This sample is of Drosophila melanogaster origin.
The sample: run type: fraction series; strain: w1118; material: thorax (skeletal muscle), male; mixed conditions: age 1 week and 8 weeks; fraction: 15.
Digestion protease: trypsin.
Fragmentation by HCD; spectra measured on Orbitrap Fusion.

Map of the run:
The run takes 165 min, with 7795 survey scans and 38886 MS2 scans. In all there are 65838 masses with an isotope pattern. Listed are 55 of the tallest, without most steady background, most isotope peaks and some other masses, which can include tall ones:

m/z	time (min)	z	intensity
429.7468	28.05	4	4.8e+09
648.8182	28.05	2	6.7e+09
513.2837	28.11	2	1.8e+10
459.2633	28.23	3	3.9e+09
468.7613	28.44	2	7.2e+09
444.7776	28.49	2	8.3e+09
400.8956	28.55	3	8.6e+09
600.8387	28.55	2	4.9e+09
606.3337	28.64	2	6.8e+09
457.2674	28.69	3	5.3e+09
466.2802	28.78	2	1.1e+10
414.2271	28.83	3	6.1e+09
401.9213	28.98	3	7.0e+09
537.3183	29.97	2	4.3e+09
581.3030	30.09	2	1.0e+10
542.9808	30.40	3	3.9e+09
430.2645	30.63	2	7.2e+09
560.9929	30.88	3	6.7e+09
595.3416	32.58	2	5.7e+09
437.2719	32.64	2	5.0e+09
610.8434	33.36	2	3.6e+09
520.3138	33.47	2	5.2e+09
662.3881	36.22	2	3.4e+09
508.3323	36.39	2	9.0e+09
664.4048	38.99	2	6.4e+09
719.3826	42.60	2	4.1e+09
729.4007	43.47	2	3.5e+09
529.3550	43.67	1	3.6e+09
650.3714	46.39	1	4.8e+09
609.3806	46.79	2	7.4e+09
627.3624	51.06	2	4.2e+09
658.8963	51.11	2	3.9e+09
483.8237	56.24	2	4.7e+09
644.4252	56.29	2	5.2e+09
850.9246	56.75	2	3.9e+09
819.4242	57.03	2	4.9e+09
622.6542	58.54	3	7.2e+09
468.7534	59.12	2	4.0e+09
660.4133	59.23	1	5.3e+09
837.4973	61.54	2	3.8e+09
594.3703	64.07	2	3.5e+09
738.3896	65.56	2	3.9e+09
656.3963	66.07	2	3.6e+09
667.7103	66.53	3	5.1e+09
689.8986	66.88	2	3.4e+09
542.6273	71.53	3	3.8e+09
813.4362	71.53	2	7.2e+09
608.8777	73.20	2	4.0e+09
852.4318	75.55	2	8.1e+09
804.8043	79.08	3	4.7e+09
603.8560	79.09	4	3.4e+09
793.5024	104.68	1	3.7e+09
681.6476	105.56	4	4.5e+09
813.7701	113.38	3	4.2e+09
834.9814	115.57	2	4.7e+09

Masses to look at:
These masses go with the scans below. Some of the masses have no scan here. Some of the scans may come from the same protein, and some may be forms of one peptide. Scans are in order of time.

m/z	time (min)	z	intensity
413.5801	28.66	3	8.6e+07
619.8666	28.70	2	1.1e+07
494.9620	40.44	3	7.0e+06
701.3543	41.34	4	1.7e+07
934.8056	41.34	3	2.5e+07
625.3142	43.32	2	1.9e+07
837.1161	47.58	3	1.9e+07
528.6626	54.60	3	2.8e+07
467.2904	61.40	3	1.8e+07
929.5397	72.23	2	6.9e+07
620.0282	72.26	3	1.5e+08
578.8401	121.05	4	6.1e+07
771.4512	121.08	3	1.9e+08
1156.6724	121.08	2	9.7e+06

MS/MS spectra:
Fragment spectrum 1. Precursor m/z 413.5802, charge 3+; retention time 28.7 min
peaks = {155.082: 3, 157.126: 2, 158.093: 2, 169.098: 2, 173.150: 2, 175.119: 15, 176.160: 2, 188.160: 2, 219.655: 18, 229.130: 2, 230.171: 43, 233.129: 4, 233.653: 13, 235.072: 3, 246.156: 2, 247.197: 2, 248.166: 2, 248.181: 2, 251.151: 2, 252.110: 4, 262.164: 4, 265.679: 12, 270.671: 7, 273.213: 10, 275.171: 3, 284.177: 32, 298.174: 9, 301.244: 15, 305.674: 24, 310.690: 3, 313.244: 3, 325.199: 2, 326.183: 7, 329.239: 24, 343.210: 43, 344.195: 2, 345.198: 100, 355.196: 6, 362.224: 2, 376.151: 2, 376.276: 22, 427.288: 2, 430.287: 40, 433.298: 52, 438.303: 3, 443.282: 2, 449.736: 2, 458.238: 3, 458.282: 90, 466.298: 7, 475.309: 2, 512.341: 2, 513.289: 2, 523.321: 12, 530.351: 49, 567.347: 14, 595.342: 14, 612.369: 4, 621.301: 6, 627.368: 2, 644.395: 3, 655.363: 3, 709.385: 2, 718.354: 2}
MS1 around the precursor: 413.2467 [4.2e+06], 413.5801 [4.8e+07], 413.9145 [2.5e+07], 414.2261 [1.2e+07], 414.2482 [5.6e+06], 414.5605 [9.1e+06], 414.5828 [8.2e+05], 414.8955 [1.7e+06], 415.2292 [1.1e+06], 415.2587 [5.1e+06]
First choice: (+229.16)-DLHNPGK(+229.16) (confidence 99%)
Marked peaks: internal PG at 155.08, cleaved tag at 230.17, internal LH at 251.15, internal HN at 252.11, y3++ at 265.68, b3++ at 298.17, b1 at 345.20, b4++ at 355.20, y1 at 376.28, a2 at 430.29, y2 at 433.30, b2 at 458.28, y3-H2O at 512.34, y3 at 530.35, a3 at 567.35, b3 at 595.34, y4-NH3 at 627.37, y4 at 644.40, b4 at 709.39
Likely co-fragmented peptide: (+229.16)-VHGPYDPAR [z=3] - y1 at 175.12, y2 at 246.16, y3 at 343.21, y4 at 458.24, b2 at 466.30, b3 at 523.32, y5 at 621.30, y6 at 718.35

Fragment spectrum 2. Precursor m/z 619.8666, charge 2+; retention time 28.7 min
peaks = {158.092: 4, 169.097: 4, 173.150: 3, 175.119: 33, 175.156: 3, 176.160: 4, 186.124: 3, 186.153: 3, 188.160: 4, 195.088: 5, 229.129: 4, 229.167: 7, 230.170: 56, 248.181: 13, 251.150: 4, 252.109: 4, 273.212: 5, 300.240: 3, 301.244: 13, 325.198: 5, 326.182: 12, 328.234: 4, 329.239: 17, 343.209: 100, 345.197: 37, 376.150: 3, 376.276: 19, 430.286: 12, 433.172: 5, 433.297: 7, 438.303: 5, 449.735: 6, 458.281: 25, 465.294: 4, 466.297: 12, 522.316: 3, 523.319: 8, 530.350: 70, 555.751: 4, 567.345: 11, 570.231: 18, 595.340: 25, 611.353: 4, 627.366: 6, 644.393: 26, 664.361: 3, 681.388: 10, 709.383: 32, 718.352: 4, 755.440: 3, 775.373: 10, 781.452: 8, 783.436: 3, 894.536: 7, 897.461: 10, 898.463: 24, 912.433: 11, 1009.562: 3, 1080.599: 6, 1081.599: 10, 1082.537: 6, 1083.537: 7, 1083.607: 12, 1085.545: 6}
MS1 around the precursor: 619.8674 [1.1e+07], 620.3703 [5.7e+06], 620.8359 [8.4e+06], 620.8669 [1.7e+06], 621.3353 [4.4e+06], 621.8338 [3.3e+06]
The same neutral mass as scan 1, at another charge and at about the same time. The peaks in common include that scan's b1, b2, b3, b4, y1, y2, y3 and y4.
First choice: (+229.16)-DLHNPGK(+229.16) (confidence 99%)
Marked peaks: cleaved tag at 230.17, b1 at 345.20, y1 at 376.28, a2 at 430.29, y2 at 433.30, b2 at 458.28, y3 at 530.35, a3 at 567.35, b3 at 595.34, precursor-NH3++ at 611.35, y4-NH3 at 627.37, y4 at 644.39, a4 at 681.39, b4 at 709.38, y5 at 781.45, y6 at 894.54
Likely co-fragmented peptide: (+229.16)-VHGPYDPAR [z=2] - y1 at 175.12, y3 at 343.21, b2 at 466.30, b3 at 523.32, y6 at 718.35, y7 at 775.37, b5 at 783.44, b6 at 898.46, y8 at 912.43

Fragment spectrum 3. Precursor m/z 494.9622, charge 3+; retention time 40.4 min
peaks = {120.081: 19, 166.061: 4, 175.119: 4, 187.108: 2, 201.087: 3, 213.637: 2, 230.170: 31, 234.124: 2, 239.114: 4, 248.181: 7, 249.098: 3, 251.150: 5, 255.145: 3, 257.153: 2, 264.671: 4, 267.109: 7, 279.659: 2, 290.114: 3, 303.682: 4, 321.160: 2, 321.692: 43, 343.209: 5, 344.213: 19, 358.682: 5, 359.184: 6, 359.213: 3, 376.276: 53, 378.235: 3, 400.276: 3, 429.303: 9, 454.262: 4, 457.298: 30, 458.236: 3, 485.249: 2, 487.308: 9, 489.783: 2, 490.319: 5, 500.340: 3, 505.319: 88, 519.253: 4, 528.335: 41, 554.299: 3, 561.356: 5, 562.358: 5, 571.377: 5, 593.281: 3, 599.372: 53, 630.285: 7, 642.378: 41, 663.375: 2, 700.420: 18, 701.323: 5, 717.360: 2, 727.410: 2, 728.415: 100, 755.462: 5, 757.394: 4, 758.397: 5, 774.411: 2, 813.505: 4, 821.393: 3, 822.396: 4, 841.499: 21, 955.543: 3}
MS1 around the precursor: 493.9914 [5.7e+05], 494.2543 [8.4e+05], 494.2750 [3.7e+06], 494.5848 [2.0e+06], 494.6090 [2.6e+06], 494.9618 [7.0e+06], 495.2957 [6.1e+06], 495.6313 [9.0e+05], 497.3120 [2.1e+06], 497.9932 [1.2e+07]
First choice: (+229.16)-NIAAEIHEK(+229.16) (confidence 99%)
Marked peaks: internal AE at 201.09, cleaved tag at 230.17, internal HE-CO at 239.11, internal HE-H2O at 249.10, internal IH at 251.15, internal HE at 267.11, y3++ at 321.69, b1 at 344.21, y1 at 376.28, y4++ at 378.24, a2 at 429.30, b2 at 457.30, y2-H2O at 487.31, b7++ at 489.78, a3 at 500.34, y2 at 505.32, b3 at 528.34, b8++ at 554.30, a4 at 571.38, b4 at 599.37, y3 at 642.38, a5 at 700.42, b5 at 728.42, y4 at 755.46, a6 at 813.51, b6 at 841.50, y6 at 955.54

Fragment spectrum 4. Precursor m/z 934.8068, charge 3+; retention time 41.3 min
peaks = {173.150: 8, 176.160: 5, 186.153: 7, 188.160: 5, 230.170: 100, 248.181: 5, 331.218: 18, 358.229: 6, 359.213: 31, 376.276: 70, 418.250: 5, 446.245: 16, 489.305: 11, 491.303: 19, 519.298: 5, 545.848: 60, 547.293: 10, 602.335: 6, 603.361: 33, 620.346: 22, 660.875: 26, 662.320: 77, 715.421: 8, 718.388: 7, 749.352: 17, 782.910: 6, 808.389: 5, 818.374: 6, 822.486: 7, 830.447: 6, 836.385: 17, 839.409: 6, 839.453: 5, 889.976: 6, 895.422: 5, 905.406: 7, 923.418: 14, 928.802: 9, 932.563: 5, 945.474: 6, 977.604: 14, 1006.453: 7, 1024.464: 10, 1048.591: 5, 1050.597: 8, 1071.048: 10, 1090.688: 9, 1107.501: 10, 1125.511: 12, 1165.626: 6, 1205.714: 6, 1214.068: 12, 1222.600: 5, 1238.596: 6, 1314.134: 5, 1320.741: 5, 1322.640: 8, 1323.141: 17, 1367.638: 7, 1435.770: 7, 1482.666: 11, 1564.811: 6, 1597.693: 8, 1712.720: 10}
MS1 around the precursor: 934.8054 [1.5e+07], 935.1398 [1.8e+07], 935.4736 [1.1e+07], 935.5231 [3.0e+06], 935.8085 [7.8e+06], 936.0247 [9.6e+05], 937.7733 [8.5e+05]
First choice: (+229.16)-ESTDSSSTTLEDDDIK(+229.16)EDK(+229.16) (confidence 99%)
Marked peaks: cleaved tag at 230.17, a1 at 331.22, b1 at 359.21, y1 at 376.28, a2 at 418.25, b2 at 446.25, y4++ at 489.31, y2 at 491.30, a3 at 519.30, y5++ at 545.85, b3 at 547.29, y3-H2O at 602.34, y6++ at 603.36, y3 at 620.35, y7++ at 660.88, b4 at 662.32, internal DIK(+229.16)E at 715.42, y8++ at 718.39, b5 at 749.35, y9++ at 782.91, a6 at 808.39, b6-H2O at 818.37, y10-H2O++ at 830.45, b6 at 836.39, y10++ at 839.45, y11++ at 889.98, a7 at 895.42, b7-H2O at 905.41, b7 at 923.42, precursor-H2O+++ at 928.80, y4 at 977.60, b8-H2O at 1006.45, b8 at 1024.46, y15++ at 1071.05, y5 at 1090.69, b9-H2O at 1107.50, b9 at 1125.51, y6 at 1205.71, b18++ at 1214.07, y18++ at 1222.60, b10 at 1238.60, y7 at 1320.74, b11 at 1367.64, y8 at 1435.77, b12 at 1482.67, y9 at 1564.81, b13 at 1597.69, b14 at 1712.72

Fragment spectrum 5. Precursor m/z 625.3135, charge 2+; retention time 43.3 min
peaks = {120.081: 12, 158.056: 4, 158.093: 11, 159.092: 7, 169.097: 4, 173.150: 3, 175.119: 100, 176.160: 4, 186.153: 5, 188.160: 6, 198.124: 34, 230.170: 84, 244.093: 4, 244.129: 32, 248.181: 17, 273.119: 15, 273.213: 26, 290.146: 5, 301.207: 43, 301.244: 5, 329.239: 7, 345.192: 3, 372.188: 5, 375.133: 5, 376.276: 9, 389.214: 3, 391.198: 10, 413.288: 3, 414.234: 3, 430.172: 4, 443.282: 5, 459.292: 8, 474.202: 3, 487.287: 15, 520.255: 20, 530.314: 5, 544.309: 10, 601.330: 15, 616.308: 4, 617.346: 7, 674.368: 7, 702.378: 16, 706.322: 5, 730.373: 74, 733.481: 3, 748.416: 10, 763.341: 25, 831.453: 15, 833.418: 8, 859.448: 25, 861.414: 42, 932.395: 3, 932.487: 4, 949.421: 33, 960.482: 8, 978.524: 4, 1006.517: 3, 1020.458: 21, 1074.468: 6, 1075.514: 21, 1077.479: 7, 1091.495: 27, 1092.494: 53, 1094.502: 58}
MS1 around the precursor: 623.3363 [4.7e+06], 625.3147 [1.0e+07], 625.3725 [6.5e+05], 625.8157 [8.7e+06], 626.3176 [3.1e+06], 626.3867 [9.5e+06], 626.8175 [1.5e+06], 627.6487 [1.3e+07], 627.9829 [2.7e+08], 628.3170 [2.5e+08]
First choice: (+229.16)-AWGGEMVDR (confidence 99%)
Marked peaks: y1-NH3 at 158.09, W immonium at 159.09, y1 at 175.12, cleaved tag at 230.17, internal GGE at 244.09, y2-NH3 at 273.12, a1 at 273.21, y2 at 290.15, b1 at 301.21, y3-NH3 at 372.19, internal GGEM at 375.13, y3 at 389.21, internal WGGE at 430.17, a2 at 459.29, b2 at 487.29, y4 at 520.26, b3 at 544.31, b4 at 601.33, precursor-H2O++ at 616.31, a5 at 702.38, y6 at 706.32, b5 at 730.37, y7 at 763.34, a6 at 833.42, b6 at 861.41, y8-NH3 at 932.40, a7 at 932.49, y8 at 949.42, b7 at 960.48, b8 at 1075.51

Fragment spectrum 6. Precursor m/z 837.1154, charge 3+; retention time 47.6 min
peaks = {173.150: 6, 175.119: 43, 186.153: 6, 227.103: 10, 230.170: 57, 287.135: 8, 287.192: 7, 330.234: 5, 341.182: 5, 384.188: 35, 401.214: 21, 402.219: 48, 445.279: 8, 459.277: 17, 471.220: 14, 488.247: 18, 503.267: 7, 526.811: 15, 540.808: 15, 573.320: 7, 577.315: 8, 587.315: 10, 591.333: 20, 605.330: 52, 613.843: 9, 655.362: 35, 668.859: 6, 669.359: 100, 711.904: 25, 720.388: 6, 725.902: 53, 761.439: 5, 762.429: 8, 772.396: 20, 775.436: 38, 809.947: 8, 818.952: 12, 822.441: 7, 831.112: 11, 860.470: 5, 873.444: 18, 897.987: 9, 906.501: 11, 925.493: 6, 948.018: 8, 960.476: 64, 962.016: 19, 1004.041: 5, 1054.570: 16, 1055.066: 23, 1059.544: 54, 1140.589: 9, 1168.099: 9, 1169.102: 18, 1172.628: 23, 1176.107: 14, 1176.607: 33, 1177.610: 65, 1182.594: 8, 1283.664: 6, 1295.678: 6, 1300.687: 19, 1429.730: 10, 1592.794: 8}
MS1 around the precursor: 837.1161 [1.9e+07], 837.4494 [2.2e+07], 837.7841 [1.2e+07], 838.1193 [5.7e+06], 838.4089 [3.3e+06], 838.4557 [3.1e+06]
First choice: (+229.16)-GDTGK(+229.16)YEQIVSTGQVSPER (confidence 99%)
Marked peaks: y1 at 175.12, internal PE at 227.10, cleaved tag at 230.17, y2-NH3 at 287.14, b1 at 287.19, y3-NH3 at 384.19, y3 at 401.21, b2 at 402.22, b5++ at 459.28, y4-NH3 at 471.22, y4 at 488.25, b3 at 503.27, b6++ at 540.81, y5 at 587.32, b7++ at 605.33, b8++ at 669.36, b9++ at 725.90, y7 at 772.40, b10++ at 775.44, b11-H2O++ at 809.95, b11++ at 818.95, precursor-H2O+++ at 831.11, b12-H2O++ at 860.47, y8 at 873.44, b13++ at 897.99, y9 at 960.48, b14++ at 962.02, y16++ at 1004.04, y17++ at 1054.57, b16++ at 1055.07, y10 at 1059.54, y11 at 1172.63, y12-NH3 at 1283.66, y12 at 1300.69, y13 at 1429.73, y14 at 1592.79

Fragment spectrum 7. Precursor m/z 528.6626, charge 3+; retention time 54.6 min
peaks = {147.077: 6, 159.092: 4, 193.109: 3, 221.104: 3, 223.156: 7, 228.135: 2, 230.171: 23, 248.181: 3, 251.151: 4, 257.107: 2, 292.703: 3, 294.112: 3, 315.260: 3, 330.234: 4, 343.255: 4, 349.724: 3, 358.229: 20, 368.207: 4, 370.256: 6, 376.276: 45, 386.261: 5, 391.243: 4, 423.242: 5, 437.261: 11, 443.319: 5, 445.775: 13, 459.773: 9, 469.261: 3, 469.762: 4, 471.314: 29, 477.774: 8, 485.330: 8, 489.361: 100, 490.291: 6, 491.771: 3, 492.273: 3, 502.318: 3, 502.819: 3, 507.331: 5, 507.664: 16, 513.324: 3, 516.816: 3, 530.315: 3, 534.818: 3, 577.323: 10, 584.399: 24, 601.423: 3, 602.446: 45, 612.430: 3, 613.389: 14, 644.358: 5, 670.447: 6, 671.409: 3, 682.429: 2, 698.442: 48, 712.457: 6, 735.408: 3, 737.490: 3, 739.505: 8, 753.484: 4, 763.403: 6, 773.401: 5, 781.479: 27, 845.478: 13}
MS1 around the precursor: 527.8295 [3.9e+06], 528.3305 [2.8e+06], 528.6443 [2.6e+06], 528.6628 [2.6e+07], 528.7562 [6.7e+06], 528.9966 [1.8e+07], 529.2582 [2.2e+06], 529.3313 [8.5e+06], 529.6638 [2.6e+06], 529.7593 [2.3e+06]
First choice: (+229.16)-QILNM(+15.99)HIIK(+229.16) (confidence 99%)
Marked peaks: internal HI-CO at 223.16, internal LN at 228.14, cleaved tag at 230.17, internal HI at 251.15, a1 at 330.23, b1 at 358.23, y4++ at 370.26, y1 at 376.28, a2 at 443.32, b2 at 471.31, y2 at 489.36, b6++ at 491.77, b6++ isotope at 492.27, precursor-CH4SO+++ at 507.33, b3 at 584.40, y3 at 602.45, a4 at 670.45, b4 at 698.44, y4 at 739.51, b5-CH4SO at 781.48, b5 at 845.48

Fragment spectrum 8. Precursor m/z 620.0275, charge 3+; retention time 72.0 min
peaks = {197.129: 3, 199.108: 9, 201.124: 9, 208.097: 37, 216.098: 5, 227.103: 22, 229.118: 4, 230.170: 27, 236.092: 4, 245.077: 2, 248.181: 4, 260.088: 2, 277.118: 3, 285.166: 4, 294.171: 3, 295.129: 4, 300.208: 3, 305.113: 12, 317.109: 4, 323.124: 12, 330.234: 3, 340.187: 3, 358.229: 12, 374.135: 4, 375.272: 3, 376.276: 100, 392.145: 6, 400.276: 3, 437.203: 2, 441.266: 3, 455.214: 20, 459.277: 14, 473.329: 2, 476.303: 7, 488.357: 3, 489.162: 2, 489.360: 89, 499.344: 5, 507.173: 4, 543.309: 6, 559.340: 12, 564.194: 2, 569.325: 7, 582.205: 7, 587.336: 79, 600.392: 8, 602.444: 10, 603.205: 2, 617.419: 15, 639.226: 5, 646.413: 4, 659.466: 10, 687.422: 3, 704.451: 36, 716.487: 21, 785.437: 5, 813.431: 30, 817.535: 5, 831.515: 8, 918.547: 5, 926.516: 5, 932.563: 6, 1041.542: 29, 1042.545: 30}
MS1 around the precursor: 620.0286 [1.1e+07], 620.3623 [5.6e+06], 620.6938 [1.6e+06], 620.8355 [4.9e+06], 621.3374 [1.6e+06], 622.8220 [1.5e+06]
First choice: (+229.16)-QTQPEIDISQLK(+229.16) (confidence 99%)
Marked peaks: internal PE-CO at 199.11, internal IS at 201.12, internal SQ at 216.10, internal PE at 227.10, internal ID at 229.12, cleaved tag at 230.17, a1 at 330.23, internal PEI at 340.19, b1 at 358.23, y1 at 376.28, b2-H2O at 441.27, internal PEID at 455.21, b2 at 459.28, y2 at 489.36, a3 at 559.34, b3-H2O at 569.33, b3 at 587.34, y3-NH3 at 600.39, y3 at 617.42, y4-NH3 at 687.42, y4 at 704.45, a5 at 785.44, b5 at 813.43, y5 at 817.54, b6 at 926.52, y6 at 932.56, b7 at 1041.54, b7 isotope at 1042.55

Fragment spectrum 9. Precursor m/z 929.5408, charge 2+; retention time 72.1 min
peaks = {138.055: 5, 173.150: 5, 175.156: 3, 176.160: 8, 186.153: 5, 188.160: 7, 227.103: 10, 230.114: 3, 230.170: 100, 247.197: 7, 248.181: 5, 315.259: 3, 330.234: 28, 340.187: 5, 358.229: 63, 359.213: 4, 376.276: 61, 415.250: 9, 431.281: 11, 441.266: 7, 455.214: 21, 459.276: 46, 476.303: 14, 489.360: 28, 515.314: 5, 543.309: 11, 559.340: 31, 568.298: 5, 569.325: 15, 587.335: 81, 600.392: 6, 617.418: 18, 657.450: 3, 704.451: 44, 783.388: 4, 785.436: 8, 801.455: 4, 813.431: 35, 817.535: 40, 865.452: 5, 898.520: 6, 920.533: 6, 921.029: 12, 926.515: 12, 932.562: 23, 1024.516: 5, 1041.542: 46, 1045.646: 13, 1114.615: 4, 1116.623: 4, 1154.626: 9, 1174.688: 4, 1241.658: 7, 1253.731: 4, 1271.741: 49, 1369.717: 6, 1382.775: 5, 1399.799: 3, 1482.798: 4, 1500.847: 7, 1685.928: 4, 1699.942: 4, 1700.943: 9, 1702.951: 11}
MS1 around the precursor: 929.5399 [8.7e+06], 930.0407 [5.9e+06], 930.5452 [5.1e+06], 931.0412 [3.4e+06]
Same neutral mass as scan 8, at another charge and at about the same time. The peaks in common include scan 8's b6, b7, y1, y2, y3, y4, y5 and y6.
First choice: (+229.16)-QTQPEIDISQLK(+229.16) (confidence 99%)
Marked peaks: internal PE at 227.10, internal TQ at 230.11, cleaved tag at 230.17, a1 at 330.23, internal PEI at 340.19, b1 at 358.23, y1 at 376.28, a2 at 431.28, b2-H2O at 441.27, internal PEID at 455.21, b2 at 459.28, y2 at 489.36, a3 at 559.34, internal PEIDI at 568.30, b3-H2O at 569.33, b3 at 587.34, y3-NH3 at 600.39, y3 at 617.42, y4 at 704.45, a5 at 785.44, b5 at 813.43, y5 at 817.54, a6 at 898.52, precursor-H2O++ at 920.53, precursor-NH3++ at 921.03, b6 at 926.52, y6 at 932.56, b7-NH3 at 1024.52, b7 at 1041.54, y7 at 1045.65, b8 at 1154.63, y8 at 1174.69, b9 at 1241.66, y9-H2O at 1253.73, y9 at 1271.74, b10 at 1369.72, y10-NH3 at 1382.78, y10 at 1399.80, b11 at 1482.80, y11 at 1500.85

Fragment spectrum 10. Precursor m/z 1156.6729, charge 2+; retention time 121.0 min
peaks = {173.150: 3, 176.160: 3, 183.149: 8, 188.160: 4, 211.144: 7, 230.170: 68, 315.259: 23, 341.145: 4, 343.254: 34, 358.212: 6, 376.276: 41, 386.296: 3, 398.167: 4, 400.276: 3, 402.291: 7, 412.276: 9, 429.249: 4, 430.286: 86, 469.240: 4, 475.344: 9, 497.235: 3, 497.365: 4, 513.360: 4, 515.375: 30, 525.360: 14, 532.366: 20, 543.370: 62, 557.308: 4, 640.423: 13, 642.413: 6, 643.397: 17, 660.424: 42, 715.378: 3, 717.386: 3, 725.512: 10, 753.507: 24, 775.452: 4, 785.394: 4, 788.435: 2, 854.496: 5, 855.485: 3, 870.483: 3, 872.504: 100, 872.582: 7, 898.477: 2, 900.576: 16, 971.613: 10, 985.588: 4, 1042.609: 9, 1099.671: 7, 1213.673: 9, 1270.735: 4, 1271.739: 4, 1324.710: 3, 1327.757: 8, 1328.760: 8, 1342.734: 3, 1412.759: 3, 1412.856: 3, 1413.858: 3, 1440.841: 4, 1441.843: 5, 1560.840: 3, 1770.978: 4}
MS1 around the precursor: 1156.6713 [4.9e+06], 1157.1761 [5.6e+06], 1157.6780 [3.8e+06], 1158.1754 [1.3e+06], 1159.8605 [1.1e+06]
First choice: (+229.16)-ISLPIFAQGNGIPDQGVK(+229.16) (confidence 99%)
Marked peaks: internal LP-CO at 183.15, internal LP at 211.14, cleaved tag at 230.17, a1 at 315.26, internal PDQ at 341.15, b1 at 343.25, internal PIF at 358.21, y1 at 376.28, internal PDQG at 398.17, a2 at 402.29, b2-H2O at 412.28, internal PIFA at 429.25, b2 at 430.29, y2 at 475.34, internal PDQGV at 497.24, a3 at 515.38, b3-H2O at 525.36, y3 at 532.37, b3 at 543.37, internal PIFAQ at 557.31, b4 at 640.42, y4-H2O at 642.41, y4-NH3 at 643.40, y4 at 660.42, a5 at 725.51, b5 at 753.51, y5 at 775.45, y6-H2O at 854.50, y6-NH3 at 855.49, y6 at 872.50, a6 at 872.58, b6 at 900.58, b7 at 971.61, y7 at 985.59, y8 at 1042.61, b8 at 1099.67, y10 at 1213.67, b10 at 1270.74, b10 isotope at 1271.74, y11-NH3 at 1324.71, b11 at 1327.76, b11 isotope at 1328.76, y12 at 1412.76, b12 at 1440.84, b12 isotope at 1441.84

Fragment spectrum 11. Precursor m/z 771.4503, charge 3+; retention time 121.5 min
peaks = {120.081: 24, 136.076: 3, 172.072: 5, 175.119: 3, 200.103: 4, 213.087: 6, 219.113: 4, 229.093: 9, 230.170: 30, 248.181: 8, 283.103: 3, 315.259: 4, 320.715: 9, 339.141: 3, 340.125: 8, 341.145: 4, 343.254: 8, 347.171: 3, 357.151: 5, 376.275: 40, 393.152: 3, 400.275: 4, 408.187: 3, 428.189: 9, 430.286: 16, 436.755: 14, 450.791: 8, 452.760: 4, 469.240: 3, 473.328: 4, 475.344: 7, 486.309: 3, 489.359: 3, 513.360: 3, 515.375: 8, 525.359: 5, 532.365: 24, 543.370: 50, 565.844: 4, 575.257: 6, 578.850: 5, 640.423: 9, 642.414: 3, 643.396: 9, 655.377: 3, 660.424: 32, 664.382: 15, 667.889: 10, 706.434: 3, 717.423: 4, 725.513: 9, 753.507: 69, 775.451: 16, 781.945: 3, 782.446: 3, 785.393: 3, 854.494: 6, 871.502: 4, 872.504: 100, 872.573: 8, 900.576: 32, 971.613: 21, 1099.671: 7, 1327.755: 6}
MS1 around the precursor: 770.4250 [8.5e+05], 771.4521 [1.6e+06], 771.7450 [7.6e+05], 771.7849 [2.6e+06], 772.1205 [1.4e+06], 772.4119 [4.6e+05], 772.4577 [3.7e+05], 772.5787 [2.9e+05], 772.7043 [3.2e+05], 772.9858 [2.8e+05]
The same neutral mass as scan 10, at another charge. The peaks in common include scan 10's b8, b11, y1, y2, y3, y4, y5 and y6.
First choice: (+229.16)-ISLPIFAQGNGIPDQGVK(+229.16) (confidence 99%)
Marked peaks: F immonium at 120.08, internal GN at 172.07, internal AQ at 200.10, internal PD at 213.09, internal FA at 219.11, internal GNG at 229.09, cleaved tag at 230.17, a1 at 315.26, internal PDQ at 341.15, b1 at 343.25, internal FAQ at 347.17, internal QGNG at 357.15, y1 at 376.28, b2 at 430.29, y6++ at 436.76, y2 at 475.34, a3 at 515.38, b3-H2O at 525.36, y3 at 532.37, b3 at 543.37, b4 at 640.42, y4-H2O at 642.41, y4-NH3 at 643.40, y4 at 660.42, a5 at 725.51, b5 at 753.51, y5 at 775.45, y6-H2O at 854.49, y6 at 872.50, b6 at 900.58, b7 at 971.61, b8 at 1099.67, b11 at 1327.76

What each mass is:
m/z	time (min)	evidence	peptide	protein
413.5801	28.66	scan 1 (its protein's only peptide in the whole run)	(+229.16)-DLHNPGK(+229.16)	POLDIP2 (rests on one peptide)
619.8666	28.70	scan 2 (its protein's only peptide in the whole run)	(+229.16)-DLHNPGK(+229.16)	POLDIP2 (rests on one peptide)
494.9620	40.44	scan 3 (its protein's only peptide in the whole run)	(+229.16)-NIAAEIHEK(+229.16)	eIF5 (rests on one peptide)
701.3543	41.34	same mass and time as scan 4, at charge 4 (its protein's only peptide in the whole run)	(+229.16)-ESTDSSSTTLEDDDIK(+229.16)EDK(+229.16)	CaMKII (rests on one peptide)
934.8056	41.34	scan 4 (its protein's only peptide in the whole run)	(+229.16)-ESTDSSSTTLEDDDIK(+229.16)EDK(+229.16)	CaMKII (rests on one peptide)
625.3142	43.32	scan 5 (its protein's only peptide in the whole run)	(+229.16)-AWGGEMVDR	RE68566p (Q8SYC4) (rests on one peptide)
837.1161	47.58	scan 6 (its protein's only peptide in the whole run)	(+229.16)-GDTGK(+229.16)YEQIVSTGQVSPER	Methionine aminopeptidase (H1UUC3) (rests on one peptide)
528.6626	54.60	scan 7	(+229.16)-QILNM(+15.99)HIIK(+229.16)	Fas1
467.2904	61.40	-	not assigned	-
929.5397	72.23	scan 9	(+229.16)-QTQPEIDISQLK(+229.16)	LanB2
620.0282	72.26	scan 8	(+229.16)-QTQPEIDISQLK(+229.16)	LanB2
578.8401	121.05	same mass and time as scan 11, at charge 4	(+229.16)-ISLPIFAQGNGIPDQGVK(+229.16)	LanB2
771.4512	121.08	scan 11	(+229.16)-ISLPIFAQGNGIPDQGVK(+229.16)	LanB2
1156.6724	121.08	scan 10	(+229.16)-ISLPIFAQGNGIPDQGVK(+229.16)	LanB2

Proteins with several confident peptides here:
- Scans 8, 9, 10 and 11: 2 peptides of Laminin subunit gamma-1 (LanB2, P15215). These scans cover residues 623-640 and 1302-1313 of its 1639 residues.